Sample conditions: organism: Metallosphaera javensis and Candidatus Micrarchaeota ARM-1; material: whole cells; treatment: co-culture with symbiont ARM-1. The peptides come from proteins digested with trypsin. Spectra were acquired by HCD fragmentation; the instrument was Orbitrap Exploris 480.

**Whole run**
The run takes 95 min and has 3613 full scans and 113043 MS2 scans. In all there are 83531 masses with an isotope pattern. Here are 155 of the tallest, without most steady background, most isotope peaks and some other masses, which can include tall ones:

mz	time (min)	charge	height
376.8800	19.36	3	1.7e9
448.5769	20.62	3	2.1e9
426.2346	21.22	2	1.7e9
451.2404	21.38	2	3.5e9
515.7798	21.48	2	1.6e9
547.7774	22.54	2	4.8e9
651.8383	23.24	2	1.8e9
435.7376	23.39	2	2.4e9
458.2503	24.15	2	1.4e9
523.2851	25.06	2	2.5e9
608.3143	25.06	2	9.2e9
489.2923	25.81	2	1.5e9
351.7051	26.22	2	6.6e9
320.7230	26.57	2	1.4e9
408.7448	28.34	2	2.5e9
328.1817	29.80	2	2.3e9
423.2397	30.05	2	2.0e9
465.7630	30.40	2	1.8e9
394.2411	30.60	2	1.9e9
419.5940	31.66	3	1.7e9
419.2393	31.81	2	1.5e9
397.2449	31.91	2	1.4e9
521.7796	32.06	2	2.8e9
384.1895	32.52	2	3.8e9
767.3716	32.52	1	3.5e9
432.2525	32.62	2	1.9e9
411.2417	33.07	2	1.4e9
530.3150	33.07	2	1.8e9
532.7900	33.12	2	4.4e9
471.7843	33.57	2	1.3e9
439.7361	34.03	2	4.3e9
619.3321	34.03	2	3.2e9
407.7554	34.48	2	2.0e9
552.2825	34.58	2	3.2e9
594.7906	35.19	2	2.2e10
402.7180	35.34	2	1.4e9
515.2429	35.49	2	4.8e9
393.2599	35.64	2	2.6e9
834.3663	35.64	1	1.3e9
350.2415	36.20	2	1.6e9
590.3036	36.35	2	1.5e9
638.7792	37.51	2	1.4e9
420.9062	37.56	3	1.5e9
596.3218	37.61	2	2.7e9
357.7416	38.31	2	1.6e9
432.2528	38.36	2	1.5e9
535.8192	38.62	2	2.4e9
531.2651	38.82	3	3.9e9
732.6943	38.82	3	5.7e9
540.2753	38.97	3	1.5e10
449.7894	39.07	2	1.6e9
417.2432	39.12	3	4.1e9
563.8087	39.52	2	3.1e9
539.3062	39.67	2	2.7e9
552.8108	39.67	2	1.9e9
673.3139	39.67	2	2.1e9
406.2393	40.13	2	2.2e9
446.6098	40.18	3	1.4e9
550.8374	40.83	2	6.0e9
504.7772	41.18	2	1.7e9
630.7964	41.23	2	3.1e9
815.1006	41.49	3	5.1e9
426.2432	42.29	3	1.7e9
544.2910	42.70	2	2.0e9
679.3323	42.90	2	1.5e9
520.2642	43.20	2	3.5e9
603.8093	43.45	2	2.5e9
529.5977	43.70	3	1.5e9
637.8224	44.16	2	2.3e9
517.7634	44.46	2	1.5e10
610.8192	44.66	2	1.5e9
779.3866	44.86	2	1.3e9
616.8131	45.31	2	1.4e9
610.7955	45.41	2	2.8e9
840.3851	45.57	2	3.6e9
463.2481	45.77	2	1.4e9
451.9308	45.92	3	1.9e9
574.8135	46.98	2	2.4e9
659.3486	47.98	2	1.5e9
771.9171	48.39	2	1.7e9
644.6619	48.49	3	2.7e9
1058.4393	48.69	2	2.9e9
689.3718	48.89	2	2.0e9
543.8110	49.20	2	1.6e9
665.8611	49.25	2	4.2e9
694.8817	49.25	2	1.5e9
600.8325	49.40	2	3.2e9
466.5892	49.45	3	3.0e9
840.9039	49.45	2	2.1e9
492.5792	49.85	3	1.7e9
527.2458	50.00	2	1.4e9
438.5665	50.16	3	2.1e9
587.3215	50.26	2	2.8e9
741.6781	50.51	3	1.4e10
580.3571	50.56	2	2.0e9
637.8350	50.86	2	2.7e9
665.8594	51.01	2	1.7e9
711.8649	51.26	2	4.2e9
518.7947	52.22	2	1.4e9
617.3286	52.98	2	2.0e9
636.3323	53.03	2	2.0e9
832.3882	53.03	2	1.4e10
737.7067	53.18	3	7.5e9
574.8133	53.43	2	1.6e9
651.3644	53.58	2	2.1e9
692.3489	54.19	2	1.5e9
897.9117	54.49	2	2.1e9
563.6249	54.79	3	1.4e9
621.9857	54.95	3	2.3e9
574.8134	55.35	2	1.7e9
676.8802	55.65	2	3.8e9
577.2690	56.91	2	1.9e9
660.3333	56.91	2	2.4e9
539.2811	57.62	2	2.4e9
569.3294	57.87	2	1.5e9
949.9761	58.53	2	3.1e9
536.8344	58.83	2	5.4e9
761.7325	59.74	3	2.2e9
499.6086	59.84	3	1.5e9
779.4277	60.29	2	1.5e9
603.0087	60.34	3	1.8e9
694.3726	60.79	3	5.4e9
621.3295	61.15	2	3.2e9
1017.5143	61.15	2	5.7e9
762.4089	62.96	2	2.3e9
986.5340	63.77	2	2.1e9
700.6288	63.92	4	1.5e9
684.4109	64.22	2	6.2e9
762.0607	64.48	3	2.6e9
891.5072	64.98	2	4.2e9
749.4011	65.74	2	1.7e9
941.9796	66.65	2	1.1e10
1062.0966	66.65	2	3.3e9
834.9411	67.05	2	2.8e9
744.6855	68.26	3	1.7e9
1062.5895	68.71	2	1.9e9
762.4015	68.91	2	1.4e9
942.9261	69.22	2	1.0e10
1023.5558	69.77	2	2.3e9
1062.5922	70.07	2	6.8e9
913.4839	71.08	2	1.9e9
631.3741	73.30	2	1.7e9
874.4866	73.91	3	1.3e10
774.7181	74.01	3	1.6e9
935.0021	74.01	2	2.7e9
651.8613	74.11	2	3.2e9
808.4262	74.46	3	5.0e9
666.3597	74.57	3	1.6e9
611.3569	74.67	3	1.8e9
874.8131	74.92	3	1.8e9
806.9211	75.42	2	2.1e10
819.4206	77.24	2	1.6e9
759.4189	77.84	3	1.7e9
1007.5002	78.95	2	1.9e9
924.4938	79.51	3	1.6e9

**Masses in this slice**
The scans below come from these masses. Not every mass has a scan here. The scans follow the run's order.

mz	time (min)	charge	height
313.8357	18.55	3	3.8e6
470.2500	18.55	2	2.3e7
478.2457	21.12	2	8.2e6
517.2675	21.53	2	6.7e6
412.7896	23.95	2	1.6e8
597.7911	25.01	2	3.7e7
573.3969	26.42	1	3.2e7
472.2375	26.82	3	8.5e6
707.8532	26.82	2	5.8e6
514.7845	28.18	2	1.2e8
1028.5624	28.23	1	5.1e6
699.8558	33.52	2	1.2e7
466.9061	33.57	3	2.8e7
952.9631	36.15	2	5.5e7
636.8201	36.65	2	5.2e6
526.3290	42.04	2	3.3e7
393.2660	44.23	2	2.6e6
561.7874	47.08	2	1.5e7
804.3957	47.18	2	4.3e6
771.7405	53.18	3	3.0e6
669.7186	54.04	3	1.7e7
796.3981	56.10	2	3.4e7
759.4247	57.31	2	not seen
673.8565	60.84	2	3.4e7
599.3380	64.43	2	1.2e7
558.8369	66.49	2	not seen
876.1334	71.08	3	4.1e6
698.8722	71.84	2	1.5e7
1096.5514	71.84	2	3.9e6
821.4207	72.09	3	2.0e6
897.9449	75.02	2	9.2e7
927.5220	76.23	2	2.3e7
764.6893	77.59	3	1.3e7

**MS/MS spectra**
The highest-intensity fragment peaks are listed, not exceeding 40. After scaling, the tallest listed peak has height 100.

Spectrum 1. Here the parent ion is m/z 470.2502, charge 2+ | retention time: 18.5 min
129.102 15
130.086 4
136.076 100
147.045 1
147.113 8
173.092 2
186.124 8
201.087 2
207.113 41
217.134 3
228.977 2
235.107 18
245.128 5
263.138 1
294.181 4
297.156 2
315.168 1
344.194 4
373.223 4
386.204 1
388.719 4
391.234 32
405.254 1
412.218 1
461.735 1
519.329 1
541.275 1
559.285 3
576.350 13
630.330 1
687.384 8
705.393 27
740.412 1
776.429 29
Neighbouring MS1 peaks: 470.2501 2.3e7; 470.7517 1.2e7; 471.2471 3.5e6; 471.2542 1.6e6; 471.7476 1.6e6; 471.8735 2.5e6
Annotated peaks:
* 129.10 = y1-H2O
* 130.09 = y1-NH3
* 136.08 = immonium Y
* 147.11 = y1
* 173.09 = internal-AE-CO
* 186.12 = internal-GK
* 201.09 = internal-AE
* 207.11 = a2
* 217.13 = internal-PF-CO
* 235.11 = b2
* 245.13 = internal-PF
* 294.18 = y2
* 297.16 = internal-EGK-H2O
* 315.17 = internal-EGK
* 344.19 = y6-H2O²⁺
* 373.22 = y3-H2O
* 386.20 = internal-AEGK
* 388.72 = y7²⁺
* 391.23 = y3
* 412.22 = internal-EGKP
* 461.74 = prec-NH3²⁺
* 519.33 = y4
* 576.35 = y5
* 687.38 = y6-H2O
* 705.39 = y6
* 776.43 = y7
Rank 1: YAEGKPFK, 99%

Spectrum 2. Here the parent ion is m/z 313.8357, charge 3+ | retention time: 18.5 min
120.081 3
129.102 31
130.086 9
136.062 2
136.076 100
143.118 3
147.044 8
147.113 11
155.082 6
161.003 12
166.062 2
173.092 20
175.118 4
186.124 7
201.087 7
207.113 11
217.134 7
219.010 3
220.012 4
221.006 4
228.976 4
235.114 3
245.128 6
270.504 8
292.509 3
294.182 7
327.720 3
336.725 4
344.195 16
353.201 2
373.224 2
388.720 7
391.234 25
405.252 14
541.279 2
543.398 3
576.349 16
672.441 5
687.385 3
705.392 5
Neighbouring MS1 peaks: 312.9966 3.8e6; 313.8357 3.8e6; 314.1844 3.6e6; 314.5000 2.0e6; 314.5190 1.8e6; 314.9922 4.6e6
The same neutral mass as scan 1, at another charge and at about the same time. Recurring here: that scan's y1, y2, y3, y5, y6 and y7²⁺.
Annotated peaks:
* 120.08 = immonium F
* 129.10 = y1-H2O
* 130.09 = y1-NH3
* 136.08 = immonium Y
* 147.11 = y1
* 173.09 = internal-AE-CO
* 186.12 = internal-GK
* 201.09 = internal-AE
* 207.11 = a2
* 217.13 = internal-PF-CO
* 245.13 = internal-PF
* 294.18 = y2
* 344.20 = y6-H2O²⁺
* 353.20 = y6²⁺
* 373.22 = y3-H2O
* 388.72 = y7²⁺
* 391.23 = y3
* 576.35 = y5
* 687.39 = y6-H2O
* 705.39 = y6
Rank 1: YAEGKPFK, 99%

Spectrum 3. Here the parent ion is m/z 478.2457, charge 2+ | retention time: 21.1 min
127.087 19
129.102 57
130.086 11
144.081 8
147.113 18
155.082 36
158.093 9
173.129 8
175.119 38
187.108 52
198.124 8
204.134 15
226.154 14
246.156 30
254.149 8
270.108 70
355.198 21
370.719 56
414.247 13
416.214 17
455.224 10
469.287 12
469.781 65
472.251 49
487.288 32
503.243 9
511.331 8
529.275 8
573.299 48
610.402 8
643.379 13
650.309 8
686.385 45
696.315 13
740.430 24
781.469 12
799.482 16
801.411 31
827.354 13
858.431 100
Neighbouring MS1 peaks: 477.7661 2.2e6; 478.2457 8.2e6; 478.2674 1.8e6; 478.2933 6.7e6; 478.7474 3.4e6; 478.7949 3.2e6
Annotated peaks:
* 127.09 = a2
* 155.08 = b2
* 158.09 = y1-NH3
* 175.12 = y1
* 246.16 = y2
* 270.11 = b3
* 455.22 = y4-NH3
* 472.25 = y4
* 573.30 = y5
* 686.39 = y6
* 801.41 = y7
* 858.43 = y8
Rank 1: PGDITPEAR, 99%

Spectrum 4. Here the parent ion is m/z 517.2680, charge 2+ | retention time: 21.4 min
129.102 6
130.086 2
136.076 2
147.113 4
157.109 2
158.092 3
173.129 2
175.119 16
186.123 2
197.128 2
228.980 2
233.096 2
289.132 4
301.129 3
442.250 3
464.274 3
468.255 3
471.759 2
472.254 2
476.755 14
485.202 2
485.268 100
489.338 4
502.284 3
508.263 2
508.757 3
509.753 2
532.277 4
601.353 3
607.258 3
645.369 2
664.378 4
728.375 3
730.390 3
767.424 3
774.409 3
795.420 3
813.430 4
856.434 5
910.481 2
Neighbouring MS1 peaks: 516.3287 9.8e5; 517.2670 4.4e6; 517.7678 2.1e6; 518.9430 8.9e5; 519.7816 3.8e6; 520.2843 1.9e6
Annotated peaks:
* 157.11 = y1-H2O
* 158.09 = y1-NH3
* 175.12 = y1
* 289.13 = y2-NH3
* 468.26 = b4-CH4SO
* 485.27 = prec-CH4SO²⁺
* 502.28 = y4
* 508.26 = prec-H2O²⁺
* 508.76 = prec-NH3²⁺
* 601.35 = y5
* 664.38 = b6-CH4SO
* 728.38 = b6
* 730.39 = y6
* 795.42 = b7-CH4SO
* 813.43 = y7-CH4SO
Rank 1: RM[+15.9949]EVPVMR, 99%

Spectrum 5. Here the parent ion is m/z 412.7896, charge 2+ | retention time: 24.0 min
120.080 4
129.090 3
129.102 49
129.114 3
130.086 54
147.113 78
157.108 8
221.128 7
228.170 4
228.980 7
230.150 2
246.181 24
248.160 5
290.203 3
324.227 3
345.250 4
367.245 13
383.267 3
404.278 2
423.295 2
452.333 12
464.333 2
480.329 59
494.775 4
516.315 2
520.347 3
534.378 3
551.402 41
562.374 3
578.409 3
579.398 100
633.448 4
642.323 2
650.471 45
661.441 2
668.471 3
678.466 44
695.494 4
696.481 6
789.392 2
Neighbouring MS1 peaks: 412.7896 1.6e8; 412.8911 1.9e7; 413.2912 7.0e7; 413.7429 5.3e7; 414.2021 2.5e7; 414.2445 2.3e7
Annotated peaks:
* 129.10 = y1-H2O
* 129.11 = a1
* 130.09 = y1-NH3
* 147.11 = y1
* 228.17 = y2-H2O
* 246.18 = y2
* 290.20 = b5²⁺
* 324.23 = internal-PLI
* 345.25 = y3
* 367.25 = b3
* 404.28 = prec-NH3²⁺
* 423.30 = internal-PLIV
* 452.33 = a4
* 480.33 = b4
* 551.40 = a5
* 562.37 = b5-NH3
* 579.40 = b5
* 650.47 = a6
* 661.44 = b6-NH3
* 668.47 = y6
* 678.47 = b6
Rank 1: RPLIVVK, 85% or anything else, 15%

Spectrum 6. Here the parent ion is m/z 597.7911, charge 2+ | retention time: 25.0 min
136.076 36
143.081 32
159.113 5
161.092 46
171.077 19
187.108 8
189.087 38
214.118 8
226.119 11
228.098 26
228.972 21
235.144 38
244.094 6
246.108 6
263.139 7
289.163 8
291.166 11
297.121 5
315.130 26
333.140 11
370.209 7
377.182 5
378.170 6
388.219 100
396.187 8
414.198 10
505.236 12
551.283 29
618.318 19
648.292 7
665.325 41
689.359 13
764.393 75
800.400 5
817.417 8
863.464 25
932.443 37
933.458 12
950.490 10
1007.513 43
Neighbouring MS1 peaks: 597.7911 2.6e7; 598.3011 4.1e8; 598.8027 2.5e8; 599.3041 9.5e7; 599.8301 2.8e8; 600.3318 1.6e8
Annotated peaks:
* 136.08 = immonium Y
* 235.14 = a2
* 244.09 = internal-EGG
* 263.14 = b2
* 289.16 = y3
* 315.13 = internal-DQA
* 378.17 = b3
* 414.20 = internal-VDQA
* 505.24 = y5
* 618.32 = y6
* 689.36 = y7
* 817.42 = y8
* 932.44 = y9
Rank 1: YVDQAISEGGR, 99%
Apparently also in the isolation window: STGSVVNYPSGK, 2+, precursor 598.30. Ions: b2 189.09, b3 246.11, y3 291.17, b4 333.14, y4 388.22, y5 551.28, y6 665.33, y7 764.39, y8 863.46, y9 950.49, y10 1007.51

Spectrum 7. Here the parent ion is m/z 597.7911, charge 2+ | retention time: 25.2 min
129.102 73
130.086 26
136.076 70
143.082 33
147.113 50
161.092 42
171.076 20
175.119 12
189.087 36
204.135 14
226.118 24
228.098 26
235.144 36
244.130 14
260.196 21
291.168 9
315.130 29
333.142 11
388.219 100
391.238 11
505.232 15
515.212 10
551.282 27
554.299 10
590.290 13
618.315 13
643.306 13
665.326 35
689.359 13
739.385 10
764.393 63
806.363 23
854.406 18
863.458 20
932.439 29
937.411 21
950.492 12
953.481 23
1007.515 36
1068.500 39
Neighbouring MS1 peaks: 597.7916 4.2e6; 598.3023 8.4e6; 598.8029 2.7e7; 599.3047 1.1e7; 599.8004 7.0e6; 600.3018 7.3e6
Same precursor as scan 6 and at about the same time. The peaks in common include that scan's y5, y6, y7 and y9.
Annotated peaks:
* 136.08 = immonium Y
* 175.12 = y1
* 235.14 = a2
* 505.23 = y5
* 618.32 = y6
* 689.36 = y7
* 932.44 = y9
Rank 1: YVDQAISEGGR, 99%
Apparently also in the isolation window: STGSVVNYPSGK, 2+, precursor 598.30. Ions: y1 147.11, b2 189.09, y2 204.14, y4 388.22, y5 551.28, y6 665.33, y7 764.39, y8 863.46, y9 950.49, y10 1007.52

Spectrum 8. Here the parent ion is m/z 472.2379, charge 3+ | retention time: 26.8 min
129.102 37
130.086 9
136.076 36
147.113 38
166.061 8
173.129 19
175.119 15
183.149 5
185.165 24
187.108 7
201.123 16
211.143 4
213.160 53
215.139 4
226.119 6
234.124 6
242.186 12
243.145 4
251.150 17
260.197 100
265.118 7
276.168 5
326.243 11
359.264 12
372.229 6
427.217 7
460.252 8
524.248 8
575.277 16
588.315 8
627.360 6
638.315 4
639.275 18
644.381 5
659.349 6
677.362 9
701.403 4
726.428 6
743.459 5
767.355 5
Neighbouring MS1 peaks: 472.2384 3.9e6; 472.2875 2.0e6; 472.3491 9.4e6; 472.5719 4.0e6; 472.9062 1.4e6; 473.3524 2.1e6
Annotated peaks:
* 175.12 = y1
* 251.15 = b2
* 276.17 = y2
* 460.25 = y4-CH4SO
* 524.25 = y4
* 575.28 = y5-CH4SO
* 639.28 = y5
* 659.35 = b6-H2O
* 677.36 = b6
Rank 1: IHPLSEVDTM[+15.9949]TR, 90%

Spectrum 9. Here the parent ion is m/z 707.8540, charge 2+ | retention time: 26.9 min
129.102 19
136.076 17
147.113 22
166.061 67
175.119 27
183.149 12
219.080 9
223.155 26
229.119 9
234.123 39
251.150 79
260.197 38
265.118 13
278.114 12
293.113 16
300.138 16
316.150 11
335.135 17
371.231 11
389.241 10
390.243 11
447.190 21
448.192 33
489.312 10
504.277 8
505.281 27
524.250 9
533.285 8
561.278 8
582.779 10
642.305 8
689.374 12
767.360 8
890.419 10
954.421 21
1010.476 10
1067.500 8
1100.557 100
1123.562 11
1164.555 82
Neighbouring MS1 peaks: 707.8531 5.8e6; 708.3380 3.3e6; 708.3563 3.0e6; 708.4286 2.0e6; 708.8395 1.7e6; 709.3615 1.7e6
Same neutral mass as scan 8, at another charge and at about the same time. The peaks in common include that scan's b2, y1 and y4.
Annotated peaks:
* 175.12 = y1
* 223.16 = a2
* 251.15 = b2
* 316.15 = internal-SEV
* 524.25 = y4
* 582.78 = y10²⁺
* 642.31 = y11-H2O²⁺
* 890.42 = y8-CH4SO
* 954.42 = y8
* 1067.50 = y9
* 1100.56 = y10-CH4SO
* 1164.56 = y10
Rank 1: IHPLSEVDTM[+15.9949]TR, 90%

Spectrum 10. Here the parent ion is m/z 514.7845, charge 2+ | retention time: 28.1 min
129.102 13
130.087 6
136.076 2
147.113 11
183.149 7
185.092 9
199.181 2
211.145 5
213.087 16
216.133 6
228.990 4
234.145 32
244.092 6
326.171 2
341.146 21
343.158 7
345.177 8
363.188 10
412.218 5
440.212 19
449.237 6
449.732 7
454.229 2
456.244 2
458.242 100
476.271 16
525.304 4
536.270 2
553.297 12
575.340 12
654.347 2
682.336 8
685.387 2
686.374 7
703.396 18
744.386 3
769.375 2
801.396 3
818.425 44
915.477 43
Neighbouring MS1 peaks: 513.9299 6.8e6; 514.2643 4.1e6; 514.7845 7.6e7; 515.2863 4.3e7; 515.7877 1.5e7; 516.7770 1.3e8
Annotated peaks:
* 129.10 = y1-H2O
* 130.09 = y1-NH3
* 147.11 = y1
* 185.09 = a2
* 213.09 = b2
* 216.13 = y2-H2O
* 234.15 = y2
* 326.17 = b3
* 476.27 = y4
* 525.30 = a5
* 536.27 = b5-NH3
* 553.30 = b5
* 654.35 = a6
* 682.34 = b6
* 685.39 = y6-H2O
* 686.37 = y6-NH3
* 703.40 = y6
Rank 1: [-17.0265]-QTLLNELSK, 95%

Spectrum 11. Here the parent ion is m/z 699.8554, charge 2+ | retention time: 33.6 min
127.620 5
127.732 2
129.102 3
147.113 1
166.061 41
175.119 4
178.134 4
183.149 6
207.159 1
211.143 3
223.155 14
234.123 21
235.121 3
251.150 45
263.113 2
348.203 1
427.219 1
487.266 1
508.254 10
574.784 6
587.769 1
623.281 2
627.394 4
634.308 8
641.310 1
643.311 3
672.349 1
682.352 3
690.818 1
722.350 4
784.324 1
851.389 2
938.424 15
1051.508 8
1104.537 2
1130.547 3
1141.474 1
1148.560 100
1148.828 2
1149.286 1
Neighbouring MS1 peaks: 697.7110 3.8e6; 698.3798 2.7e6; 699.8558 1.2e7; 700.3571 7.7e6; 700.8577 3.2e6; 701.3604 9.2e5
Against scan 8, this peptide measures about 16.00 Da lighter. Shared peaks include scan 8's b2 and y1. Shifted by that mass: scan 8's y4 to 508.25, y5 to 623.28.
Annotated peaks:
* 175.12 = y1
* 183.15 = internal-PL-CO
* 211.14 = internal-PL
* 223.16 = a2
* 251.15 = b2
* 348.20 = b3
* 427.22 = internal-PLSE
* 508.25 = y4
* 574.78 = y10²⁺
* 623.28 = y5
* 634.31 = y11-H2O²⁺
* 641.31 = internal-PLSEVD
* 643.31 = y11²⁺
* 722.35 = y6
* 851.39 = y7
* 938.42 = y8
* 1051.51 = y9
* 1130.55 = y10-H2O
* 1148.56 = y10
Rank 1: IHPLSEVDTMTR, 99%

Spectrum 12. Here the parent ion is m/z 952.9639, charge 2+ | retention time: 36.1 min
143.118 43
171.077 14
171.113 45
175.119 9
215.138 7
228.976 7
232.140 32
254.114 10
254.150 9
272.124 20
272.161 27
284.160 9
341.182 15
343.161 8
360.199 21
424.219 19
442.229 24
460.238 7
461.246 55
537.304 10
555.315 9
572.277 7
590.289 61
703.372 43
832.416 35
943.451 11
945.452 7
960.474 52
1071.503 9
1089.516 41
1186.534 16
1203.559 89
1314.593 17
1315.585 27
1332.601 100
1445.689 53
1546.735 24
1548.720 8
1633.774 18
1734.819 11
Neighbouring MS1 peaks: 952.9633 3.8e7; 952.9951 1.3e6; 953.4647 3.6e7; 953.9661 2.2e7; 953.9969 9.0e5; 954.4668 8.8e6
Annotated peaks: -
Rank 1: unassigned

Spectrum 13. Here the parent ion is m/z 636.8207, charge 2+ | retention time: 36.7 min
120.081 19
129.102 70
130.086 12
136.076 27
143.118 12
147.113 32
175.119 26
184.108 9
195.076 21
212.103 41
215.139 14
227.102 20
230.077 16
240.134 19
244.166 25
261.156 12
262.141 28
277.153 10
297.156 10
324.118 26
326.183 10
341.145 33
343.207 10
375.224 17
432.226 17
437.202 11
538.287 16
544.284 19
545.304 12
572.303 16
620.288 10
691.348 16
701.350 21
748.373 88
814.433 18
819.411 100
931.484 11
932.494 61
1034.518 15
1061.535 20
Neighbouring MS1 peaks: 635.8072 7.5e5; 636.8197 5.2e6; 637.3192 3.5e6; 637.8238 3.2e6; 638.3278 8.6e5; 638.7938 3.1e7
Annotated peaks:
* 120.08 = immonium F
* 175.12 = y1
* 184.11 = a2
* 195.08 = b2-NH3
* 212.10 = b2
* 227.10 = internal-PE
* 324.12 = b3-NH3
* 326.18 = y3-NH3
* 341.15 = b3
* 343.21 = y3
* 437.20 = b4-NH3
* 544.28 = y5
* 691.35 = y6
* 748.37 = y7
* 819.41 = y8
* 932.49 = y9
* 1061.54 = y10
Rank 1: NPELAGFSNPAR, 99%

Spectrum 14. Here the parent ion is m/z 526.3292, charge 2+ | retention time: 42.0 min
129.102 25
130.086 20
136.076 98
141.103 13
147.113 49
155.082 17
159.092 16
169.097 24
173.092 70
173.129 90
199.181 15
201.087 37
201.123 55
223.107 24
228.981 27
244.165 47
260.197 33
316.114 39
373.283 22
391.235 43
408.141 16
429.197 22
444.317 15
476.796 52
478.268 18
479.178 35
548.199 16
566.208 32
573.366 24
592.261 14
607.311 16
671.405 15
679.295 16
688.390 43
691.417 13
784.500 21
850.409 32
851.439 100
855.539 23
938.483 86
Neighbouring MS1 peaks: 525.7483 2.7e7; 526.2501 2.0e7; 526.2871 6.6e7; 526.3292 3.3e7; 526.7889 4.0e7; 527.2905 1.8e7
Annotated peaks:
* 129.10 = y1-H2O
* 130.09 = y1-NH3
* 147.11 = y1
* 244.17 = y2
* 476.80 = y9²⁺
* 671.41 = y6
* 691.42 = b7-H2O
* 784.50 = y7
* 855.54 = y8
Rank 1: VPAIQVTVPK, 99%
Apparently also in the isolation window: AEGWESPFK, 2+, precursor 525.75. Ions: b2 201.09, y3 391.24, y4 478.27, y5 607.31, y7 850.41

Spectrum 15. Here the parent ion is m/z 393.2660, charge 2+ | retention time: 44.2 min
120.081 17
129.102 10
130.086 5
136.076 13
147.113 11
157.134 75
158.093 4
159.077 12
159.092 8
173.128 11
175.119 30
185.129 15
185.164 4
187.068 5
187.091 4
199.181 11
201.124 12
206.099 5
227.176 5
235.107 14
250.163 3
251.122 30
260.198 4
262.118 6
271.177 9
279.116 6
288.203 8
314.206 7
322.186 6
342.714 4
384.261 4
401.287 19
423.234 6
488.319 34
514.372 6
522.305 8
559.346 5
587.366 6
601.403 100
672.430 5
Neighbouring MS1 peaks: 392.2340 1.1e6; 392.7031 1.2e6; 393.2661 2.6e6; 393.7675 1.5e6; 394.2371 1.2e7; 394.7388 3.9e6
Annotated peaks:
* 157.13 = a2
* 158.09 = y1-NH3
* 173.13 = internal-IS-CO
* 175.12 = y1
* 185.13 = b2
* 199.18 = internal-IL-CO
* 201.12 = internal-IS
* 227.18 = internal-IL
* 271.18 = y2-NH3
* 288.20 = y2
* 314.21 = internal-ISI
* 384.26 = prec-H2O²⁺
* 401.29 = y3
* 514.37 = y4
* 601.40 = y5
Rank 1: AISILIR, 98%

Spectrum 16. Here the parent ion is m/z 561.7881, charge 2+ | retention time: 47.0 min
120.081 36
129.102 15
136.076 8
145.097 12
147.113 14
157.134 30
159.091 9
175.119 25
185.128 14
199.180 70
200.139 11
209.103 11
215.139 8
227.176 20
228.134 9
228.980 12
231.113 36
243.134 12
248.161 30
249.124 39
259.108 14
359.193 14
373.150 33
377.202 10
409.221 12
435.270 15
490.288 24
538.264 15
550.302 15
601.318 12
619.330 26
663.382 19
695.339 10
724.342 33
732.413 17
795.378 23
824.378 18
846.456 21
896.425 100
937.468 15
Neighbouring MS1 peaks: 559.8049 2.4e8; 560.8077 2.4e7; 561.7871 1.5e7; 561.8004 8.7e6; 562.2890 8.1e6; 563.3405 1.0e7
Annotated peaks:
* 120.08 = immonium F
* 129.10 = y1-H2O
* 147.11 = y1
* 248.16 = y2
* 249.12 = a2
* 259.11 = b2-H2O
* 359.19 = y3-H2O
* 373.15 = b3-H2O
* 377.20 = y3
* 490.29 = y4
* 601.32 = y5-H2O
* 619.33 = y5
* 732.41 = y6
* 846.46 = y7
Rank 1: EFNLELETK, 99%

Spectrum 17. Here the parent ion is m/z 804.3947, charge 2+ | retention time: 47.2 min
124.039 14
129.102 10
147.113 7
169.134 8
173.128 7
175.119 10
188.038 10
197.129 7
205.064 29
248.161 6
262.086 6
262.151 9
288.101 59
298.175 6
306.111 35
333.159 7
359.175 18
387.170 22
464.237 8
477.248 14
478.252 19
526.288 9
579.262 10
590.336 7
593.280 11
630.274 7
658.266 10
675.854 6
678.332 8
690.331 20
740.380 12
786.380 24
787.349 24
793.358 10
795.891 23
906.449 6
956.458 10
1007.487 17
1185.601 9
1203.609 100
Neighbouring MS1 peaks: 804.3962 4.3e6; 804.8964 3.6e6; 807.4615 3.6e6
Annotated peaks:
* 129.10 = y1-H2O
* 147.11 = y1
* 169.13 = internal-VP-CO
* 197.13 = internal-VP
* 205.06 = b2
* 248.16 = y2
* 288.10 = b3-H2O
* 298.18 = internal-TVP
* 306.11 = b3
* 387.17 = b4-H2O
* 464.24 = y4
* 526.29 = internal-PVTLD
* 579.26 = y5
* 678.33 = y6
* 793.36 = y7
* 795.89 = prec-NH3²⁺
* 906.45 = y8
* 1007.49 = y9
* 1185.60 = y11-H2O
* 1203.61 = y11
Rank 1: GM[+15.9949]TVPVTLDVDTDTK, 99%

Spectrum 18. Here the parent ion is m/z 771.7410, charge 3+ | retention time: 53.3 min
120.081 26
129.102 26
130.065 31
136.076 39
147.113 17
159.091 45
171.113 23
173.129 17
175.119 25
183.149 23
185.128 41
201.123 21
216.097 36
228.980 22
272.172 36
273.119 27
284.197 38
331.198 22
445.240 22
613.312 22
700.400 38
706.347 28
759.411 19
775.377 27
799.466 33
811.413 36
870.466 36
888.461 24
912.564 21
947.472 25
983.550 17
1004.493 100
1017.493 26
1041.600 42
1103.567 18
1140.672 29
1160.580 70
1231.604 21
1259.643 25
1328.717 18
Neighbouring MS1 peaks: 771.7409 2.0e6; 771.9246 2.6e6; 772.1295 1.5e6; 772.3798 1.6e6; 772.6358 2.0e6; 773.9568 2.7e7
Annotated peaks: -
Rank 1: no peptide assigned

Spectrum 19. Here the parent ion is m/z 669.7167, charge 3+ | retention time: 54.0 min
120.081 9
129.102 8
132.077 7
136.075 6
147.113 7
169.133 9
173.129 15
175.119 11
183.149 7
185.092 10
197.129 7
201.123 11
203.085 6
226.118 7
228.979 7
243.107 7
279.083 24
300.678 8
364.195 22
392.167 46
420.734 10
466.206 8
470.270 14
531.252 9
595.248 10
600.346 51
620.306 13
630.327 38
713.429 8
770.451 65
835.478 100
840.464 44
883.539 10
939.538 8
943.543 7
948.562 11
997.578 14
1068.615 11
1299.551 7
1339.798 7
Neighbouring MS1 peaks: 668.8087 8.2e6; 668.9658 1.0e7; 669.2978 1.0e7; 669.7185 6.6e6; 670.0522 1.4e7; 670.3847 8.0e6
Annotated peaks:
* 175.12 = y1
* 300.68 = y5²⁺
* 600.35 = y5
* 713.43 = y6
* 770.45 = y7
* 883.54 = y8
* 997.58 = y9
* 1068.62 = y10
Rank 1: RMAPTAPLVANLGLPQVTR at M+2, 90%

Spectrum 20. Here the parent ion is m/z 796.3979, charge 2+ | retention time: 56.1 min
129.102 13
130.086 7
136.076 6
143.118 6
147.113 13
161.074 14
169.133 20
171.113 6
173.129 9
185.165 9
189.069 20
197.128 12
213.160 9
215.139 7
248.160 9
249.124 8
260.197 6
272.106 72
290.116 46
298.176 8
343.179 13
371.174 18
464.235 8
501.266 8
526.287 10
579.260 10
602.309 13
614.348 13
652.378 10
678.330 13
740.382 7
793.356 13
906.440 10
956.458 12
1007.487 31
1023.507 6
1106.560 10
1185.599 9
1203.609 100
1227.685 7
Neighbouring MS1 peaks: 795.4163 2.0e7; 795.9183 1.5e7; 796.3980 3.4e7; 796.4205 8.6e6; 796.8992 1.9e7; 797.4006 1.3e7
Against scan 17, this peptide measures about 15.99 Da lighter. The peaks in common include that scan's y2, y4, y5, y6, y7, y8, y9 and y11. Shifted by that mass: that scan's b2 to 189.07, b3 to 290.12.
Annotated peaks:
* 129.10 = y1-H2O
* 130.09 = y1-NH3
* 147.11 = y1
* 161.07 = a2
* 169.13 = internal-VP-CO
* 189.07 = b2
* 197.13 = internal-VP
* 215.14 = internal-TL
* 248.16 = y2
* 272.11 = b3-H2O
* 290.12 = b3
* 298.18 = internal-TVP
* 371.17 = b4-H2O
* 464.24 = y4
* 526.29 = internal-PVTLD
* 579.26 = y5
* 602.31 = y11²⁺
* 678.33 = y6
* 793.36 = y7
* 906.44 = y8
* 1007.49 = y9
* 1106.56 = y10
* 1185.60 = y11-H2O
* 1203.61 = y11
Rank 1: GMTVPVTLDVDTDTK, 99%

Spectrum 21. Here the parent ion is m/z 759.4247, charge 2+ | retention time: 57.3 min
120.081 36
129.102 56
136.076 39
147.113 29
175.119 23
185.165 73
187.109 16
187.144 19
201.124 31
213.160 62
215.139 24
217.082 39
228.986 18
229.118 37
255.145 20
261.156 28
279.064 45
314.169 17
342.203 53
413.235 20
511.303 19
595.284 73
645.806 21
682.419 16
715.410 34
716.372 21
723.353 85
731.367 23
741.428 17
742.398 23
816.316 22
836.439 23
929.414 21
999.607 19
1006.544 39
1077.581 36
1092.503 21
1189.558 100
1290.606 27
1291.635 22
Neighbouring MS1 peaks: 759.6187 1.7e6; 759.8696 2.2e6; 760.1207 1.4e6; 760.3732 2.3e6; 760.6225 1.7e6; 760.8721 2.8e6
Annotated peaks: -
Rank 1: unidentified

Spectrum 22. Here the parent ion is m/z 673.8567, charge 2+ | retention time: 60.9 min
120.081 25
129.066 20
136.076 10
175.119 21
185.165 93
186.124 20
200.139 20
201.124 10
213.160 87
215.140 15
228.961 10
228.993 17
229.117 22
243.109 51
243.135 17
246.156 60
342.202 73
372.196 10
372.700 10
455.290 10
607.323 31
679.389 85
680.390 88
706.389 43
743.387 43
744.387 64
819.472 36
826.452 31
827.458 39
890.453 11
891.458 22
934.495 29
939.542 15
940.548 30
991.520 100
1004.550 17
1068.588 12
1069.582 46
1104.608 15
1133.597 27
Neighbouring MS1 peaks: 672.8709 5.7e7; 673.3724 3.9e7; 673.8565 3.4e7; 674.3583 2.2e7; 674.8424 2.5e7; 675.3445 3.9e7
Annotated peaks:
* 120.08 = immonium F
* 129.07 = b2
* 175.12 = y1
* 243.11 = b3
* 246.16 = y2
* 607.32 = y5
* 706.39 = y6
* 819.47 = y7
* 934.50 = y8
* 991.52 = y9
* 1104.61 = y10
Rank 1: GANLGDIVFVDAR, 99%

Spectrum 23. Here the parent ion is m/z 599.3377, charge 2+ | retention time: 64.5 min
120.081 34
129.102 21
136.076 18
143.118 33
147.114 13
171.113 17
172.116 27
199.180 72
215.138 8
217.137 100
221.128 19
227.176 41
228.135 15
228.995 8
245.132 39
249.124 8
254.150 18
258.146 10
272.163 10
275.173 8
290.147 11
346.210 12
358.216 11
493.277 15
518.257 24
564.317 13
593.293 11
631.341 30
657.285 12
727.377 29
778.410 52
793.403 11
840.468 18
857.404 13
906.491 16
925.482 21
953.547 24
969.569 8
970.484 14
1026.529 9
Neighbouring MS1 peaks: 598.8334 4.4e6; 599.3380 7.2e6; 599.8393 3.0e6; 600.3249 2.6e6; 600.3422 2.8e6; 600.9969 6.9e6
Annotated peaks:
* 120.08 = immonium F
* 129.10 = y1-H2O
* 136.08 = immonium Y
* 147.11 = y1
* 217.14 = a2
* 245.13 = b2
* 258.15 = y2-NH3
* 275.17 = y2
* 346.21 = y3
* 358.22 = b3
* 493.28 = y4
* 564.32 = y5
* 727.38 = y6
* 840.47 = y7
* 953.55 = y8
Rank 1: MILLYAFAQK, 99%

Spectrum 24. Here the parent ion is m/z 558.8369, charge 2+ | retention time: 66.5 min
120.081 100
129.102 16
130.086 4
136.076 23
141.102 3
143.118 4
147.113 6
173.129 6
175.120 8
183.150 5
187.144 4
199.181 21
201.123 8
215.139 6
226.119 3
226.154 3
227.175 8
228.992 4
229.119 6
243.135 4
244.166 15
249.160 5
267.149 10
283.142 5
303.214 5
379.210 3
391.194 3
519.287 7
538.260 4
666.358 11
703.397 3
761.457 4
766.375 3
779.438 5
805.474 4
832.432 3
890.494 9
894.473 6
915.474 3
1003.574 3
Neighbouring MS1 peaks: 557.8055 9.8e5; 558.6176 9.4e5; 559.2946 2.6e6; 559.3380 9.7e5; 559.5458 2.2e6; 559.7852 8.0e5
Annotated peaks:
* 120.08 = immonium F
* 129.10 = y1-H2O
* 130.09 = y1-NH3
* 147.11 = y1
* 173.13 = internal-LS-CO
* 199.18 = a2
* 201.12 = internal-LS
* 215.14 = internal-LE-CO
* 226.15 = y2-H2O
* 227.18 = b2
* 243.14 = internal-LE
* 244.17 = y2
* 703.40 = b6
* 761.46 = y7
* 890.49 = y8
* 1003.57 = y9
Rank 1: ILEFLSGIPK, 99%

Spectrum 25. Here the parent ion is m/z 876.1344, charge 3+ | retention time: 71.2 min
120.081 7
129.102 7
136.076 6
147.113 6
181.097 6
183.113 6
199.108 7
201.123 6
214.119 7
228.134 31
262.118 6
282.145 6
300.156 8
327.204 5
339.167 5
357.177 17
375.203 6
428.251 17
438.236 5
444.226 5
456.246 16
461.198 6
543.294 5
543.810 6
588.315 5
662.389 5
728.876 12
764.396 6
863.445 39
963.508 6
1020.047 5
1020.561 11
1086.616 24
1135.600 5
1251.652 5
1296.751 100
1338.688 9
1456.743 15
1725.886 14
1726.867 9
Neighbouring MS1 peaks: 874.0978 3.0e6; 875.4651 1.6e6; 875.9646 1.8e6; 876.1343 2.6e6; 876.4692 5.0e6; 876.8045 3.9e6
Annotated peaks:
* 120.08 = immonium F
* 129.10 = y1-H2O
* 147.11 = y1
* 201.12 = y4-NH3²⁺
* 228.13 = b2
* 327.20 = b3
* 357.18 = internal-TAPS
* 375.20 = internal-NFI
* 588.32 = b5
* 662.39 = y6
* 728.88 = y14²⁺
* 764.40 = y15²⁺
* 863.45 = y17²⁺
* 963.51 = y19²⁺
* 1020.05 = y20²⁺
* 1135.60 = y11
* 1456.74 = y14
* 1725.89 = y17
Rank 1: LNVNFISIPTAPSHDGITSPFASIK, 90%

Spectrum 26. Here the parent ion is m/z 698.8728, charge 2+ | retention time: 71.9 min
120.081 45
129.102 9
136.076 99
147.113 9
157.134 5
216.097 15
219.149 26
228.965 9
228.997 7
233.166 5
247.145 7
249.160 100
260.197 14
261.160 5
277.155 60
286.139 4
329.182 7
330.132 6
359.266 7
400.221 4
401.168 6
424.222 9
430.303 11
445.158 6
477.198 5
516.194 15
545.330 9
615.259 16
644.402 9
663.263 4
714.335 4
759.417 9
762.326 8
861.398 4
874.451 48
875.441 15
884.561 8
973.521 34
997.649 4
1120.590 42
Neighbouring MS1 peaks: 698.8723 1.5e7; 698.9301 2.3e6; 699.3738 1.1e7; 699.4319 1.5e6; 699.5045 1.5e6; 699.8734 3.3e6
Annotated peaks:
* 120.08 = immonium F
* 129.10 = y1-H2O
* 136.08 = immonium Y
* 147.11 = y1
* 219.15 = internal-FV-CO
* 233.17 = internal-LF-CO
* 247.15 = internal-FV
* 249.16 = a2
* 260.20 = y2
* 261.16 = internal-LF
* 277.16 = b2
* 286.14 = internal-VDA
* 330.13 = internal-VDD
* 359.27 = y3
* 401.17 = internal-DVDA
* 424.22 = b3
* 430.30 = y4
* 445.16 = internal-DDVD
* 477.20 = internal-FVDD
* 545.33 = y5
* 644.40 = y6
* 874.45 = y8
* 973.52 = y9
* 1120.59 = y10
Rank 1: YLFVDDVDAVLK, 99%

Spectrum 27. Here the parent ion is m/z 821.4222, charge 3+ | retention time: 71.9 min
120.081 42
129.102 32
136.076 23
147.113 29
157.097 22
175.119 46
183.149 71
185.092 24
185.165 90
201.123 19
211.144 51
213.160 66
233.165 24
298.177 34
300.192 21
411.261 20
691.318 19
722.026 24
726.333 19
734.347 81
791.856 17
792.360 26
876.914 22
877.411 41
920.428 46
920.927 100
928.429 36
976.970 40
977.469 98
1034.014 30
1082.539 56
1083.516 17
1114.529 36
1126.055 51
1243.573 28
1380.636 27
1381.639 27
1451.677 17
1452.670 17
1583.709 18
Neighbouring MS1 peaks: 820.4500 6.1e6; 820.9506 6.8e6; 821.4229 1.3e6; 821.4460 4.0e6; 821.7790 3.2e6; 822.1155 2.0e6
Annotated peaks:
* 120.08 = immonium F
* 129.10 = internal-VG-CO
* 157.10 = internal-VG
* 175.12 = y1
* 183.15 = internal-PI-CO
* 185.09 = internal-SP
* 185.17 = a2
* 201.12 = internal-LS
* 211.14 = internal-PI
* 213.16 = b2
* 298.18 = internal-LSP
* 300.19 = b3
* 411.26 = internal-LSPI
* 726.33 = y13²⁺
* 734.35 = y6
* 791.86 = y14²⁺
* 792.36 = y14²⁺ 13C
* 876.91 = y16²⁺
* 877.41 = y16²⁺ 13C
* 920.43 = y17²⁺
* 920.93 = y17²⁺ 13C
* 928.43 = y8
* 976.97 = y18²⁺
* 1114.53 = y10
* 1243.57 = y11
* 1380.64 = y12
* 1381.64 = y12 13C
* 1451.68 = y13
* 1452.67 = y13 13C
Rank 1: VLSPILSGIMAHESVGHPFEADR, 99%

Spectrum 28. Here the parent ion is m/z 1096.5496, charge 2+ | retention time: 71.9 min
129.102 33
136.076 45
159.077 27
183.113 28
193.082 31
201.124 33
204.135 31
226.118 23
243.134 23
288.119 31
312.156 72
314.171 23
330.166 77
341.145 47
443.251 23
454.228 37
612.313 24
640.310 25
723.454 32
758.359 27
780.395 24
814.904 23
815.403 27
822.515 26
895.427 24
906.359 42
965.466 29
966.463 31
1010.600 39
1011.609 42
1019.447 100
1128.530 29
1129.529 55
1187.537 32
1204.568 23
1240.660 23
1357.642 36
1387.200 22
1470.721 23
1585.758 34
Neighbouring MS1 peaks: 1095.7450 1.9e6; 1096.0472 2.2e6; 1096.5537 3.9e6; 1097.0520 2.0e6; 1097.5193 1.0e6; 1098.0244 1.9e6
Annotated peaks:
* 136.08 = immonium Y
* 193.08 = y2
* 314.17 = internal-AEL
* 341.15 = internal-PQD
* 454.23 = b4
* 612.31 = a5
* 640.31 = b5
* 758.36 = b13²⁺
* 814.90 = b14²⁺
* 815.40 = b14²⁺ 13C
* 1019.45 = b8
* 1187.54 = b10
Rank 1: LPQDWTYDPAKAELLVSASS at M+1, 85% or anything else, 15%

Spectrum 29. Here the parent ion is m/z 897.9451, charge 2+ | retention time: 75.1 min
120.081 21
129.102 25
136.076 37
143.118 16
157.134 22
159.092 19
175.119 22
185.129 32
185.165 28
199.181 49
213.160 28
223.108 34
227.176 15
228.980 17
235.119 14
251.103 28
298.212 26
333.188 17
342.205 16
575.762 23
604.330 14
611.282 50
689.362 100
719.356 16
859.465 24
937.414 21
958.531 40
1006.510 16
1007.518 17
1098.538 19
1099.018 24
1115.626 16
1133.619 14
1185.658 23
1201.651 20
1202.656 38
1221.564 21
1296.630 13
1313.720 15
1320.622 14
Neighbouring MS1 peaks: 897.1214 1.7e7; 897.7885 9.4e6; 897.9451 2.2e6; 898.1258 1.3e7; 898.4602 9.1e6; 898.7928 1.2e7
Annotated peaks:
* 136.08 = immonium Y
* 175.12 = y1
* 333.19 = y3
* 859.47 = y8
* 958.53 = y9
* 1185.66 = y11
* 1313.72 = y12
Rank 1: C[+57.0215]TGYQNIVNAILDASR, 90%

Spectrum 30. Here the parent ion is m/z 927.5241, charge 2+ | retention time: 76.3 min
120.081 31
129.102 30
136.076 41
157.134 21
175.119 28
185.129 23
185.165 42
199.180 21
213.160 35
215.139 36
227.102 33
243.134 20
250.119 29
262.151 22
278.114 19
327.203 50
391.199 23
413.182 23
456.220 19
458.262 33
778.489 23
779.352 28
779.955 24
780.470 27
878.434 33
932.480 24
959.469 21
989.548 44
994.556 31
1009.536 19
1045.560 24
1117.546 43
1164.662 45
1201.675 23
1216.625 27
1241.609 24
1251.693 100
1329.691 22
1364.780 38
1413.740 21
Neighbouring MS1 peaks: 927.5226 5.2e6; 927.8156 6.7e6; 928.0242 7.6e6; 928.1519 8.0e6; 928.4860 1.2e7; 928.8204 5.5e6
Annotated peaks:
* 136.08 = immonium Y
* 175.12 = y1
* 185.17 = a2
* 213.16 = b2
* 327.20 = b3
* 391.20 = internal-NYL
* 778.49 = y6
* 994.56 = y8
* 1164.66 = y10
* 1251.69 = y11
* 1364.78 = y12
Rank 1: LVNYLSGLTDYIIITR, 99%

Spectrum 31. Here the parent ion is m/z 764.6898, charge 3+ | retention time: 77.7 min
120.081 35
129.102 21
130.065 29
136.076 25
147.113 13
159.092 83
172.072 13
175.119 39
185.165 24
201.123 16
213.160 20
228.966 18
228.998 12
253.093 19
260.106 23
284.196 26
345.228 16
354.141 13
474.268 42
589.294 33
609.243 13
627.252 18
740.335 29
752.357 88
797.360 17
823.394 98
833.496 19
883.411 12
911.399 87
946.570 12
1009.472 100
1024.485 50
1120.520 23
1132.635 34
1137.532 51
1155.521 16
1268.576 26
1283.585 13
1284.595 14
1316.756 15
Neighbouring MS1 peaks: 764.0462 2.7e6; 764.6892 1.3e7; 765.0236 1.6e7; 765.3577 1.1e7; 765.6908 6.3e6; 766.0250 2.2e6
Annotated peaks:
* 136.08 = immonium Y
* 159.09 = immonium W
* 172.07 = internal-GN
* 175.12 = y1
* 253.09 = b2
* 260.11 = internal-MQ
* 345.23 = y3
* 354.14 = b3
* 474.27 = y4
* 589.29 = y5
* 609.24 = b5-H2O
* 627.25 = b5
* 740.34 = b6
* 752.36 = y6
* 797.36 = b7
* 823.39 = y7
* 883.41 = a8
* 911.40 = b8
* 1009.47 = y8
* 1024.49 = b9
* 1137.53 = y9
* 1155.52 = b10
* 1268.58 = y10
* 1283.59 = b11
* 1284.60 = b11 13C
Rank 1: DHTSWLGNIMQWAYDEAVR, 99%

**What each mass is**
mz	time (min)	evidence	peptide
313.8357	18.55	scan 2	YAEGKPFK
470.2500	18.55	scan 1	YAEGKPFK
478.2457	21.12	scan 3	PGDITPEAR
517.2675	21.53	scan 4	RM[+15.9949]EVPVMR
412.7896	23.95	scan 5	RPLIVVK
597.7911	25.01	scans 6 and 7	YVDQAISEGGR
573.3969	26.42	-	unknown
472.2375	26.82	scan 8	IHPLSEVDTM[+15.9949]TR
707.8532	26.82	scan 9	IHPLSEVDTM[+15.9949]TR
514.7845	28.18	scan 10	[-17.0265]-QTLLNELSK
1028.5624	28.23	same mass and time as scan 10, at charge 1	[-17.0265]-QTLLNELSK
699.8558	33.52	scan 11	IHPLSEVDTMTR
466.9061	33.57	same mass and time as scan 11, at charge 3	IHPLSEVDTMTR
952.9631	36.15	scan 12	unknown
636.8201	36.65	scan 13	NPELAGFSNPAR
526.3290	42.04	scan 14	VPAIQVTVPK
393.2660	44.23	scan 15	AISILIR
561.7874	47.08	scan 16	EFNLELETK
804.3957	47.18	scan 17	GM[+15.9949]TVPVTLDVDTDTK
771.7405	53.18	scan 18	unknown
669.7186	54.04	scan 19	RMAPTAPLVANLGLPQVTR at M+2
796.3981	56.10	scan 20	GMTVPVTLDVDTDTK
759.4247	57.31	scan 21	unknown
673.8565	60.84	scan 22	GANLGDIVFVDAR
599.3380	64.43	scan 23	MILLYAFAQK
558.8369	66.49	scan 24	ILEFLSGIPK
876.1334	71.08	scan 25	LNVNFISIPTAPSHDGITSPFASIK
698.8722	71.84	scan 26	YLFVDDVDAVLK
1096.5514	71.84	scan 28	LPQDWTYDPAKAELLVSASS at M+1
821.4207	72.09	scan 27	VLSPILSGIMAHESVGHPFEADR
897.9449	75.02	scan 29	C[+57.0215]TGYQNIVNAILDASR
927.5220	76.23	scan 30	LVNYLSGLTDYIIITR
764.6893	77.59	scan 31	DHTSWLGNIMQWAYDEAVR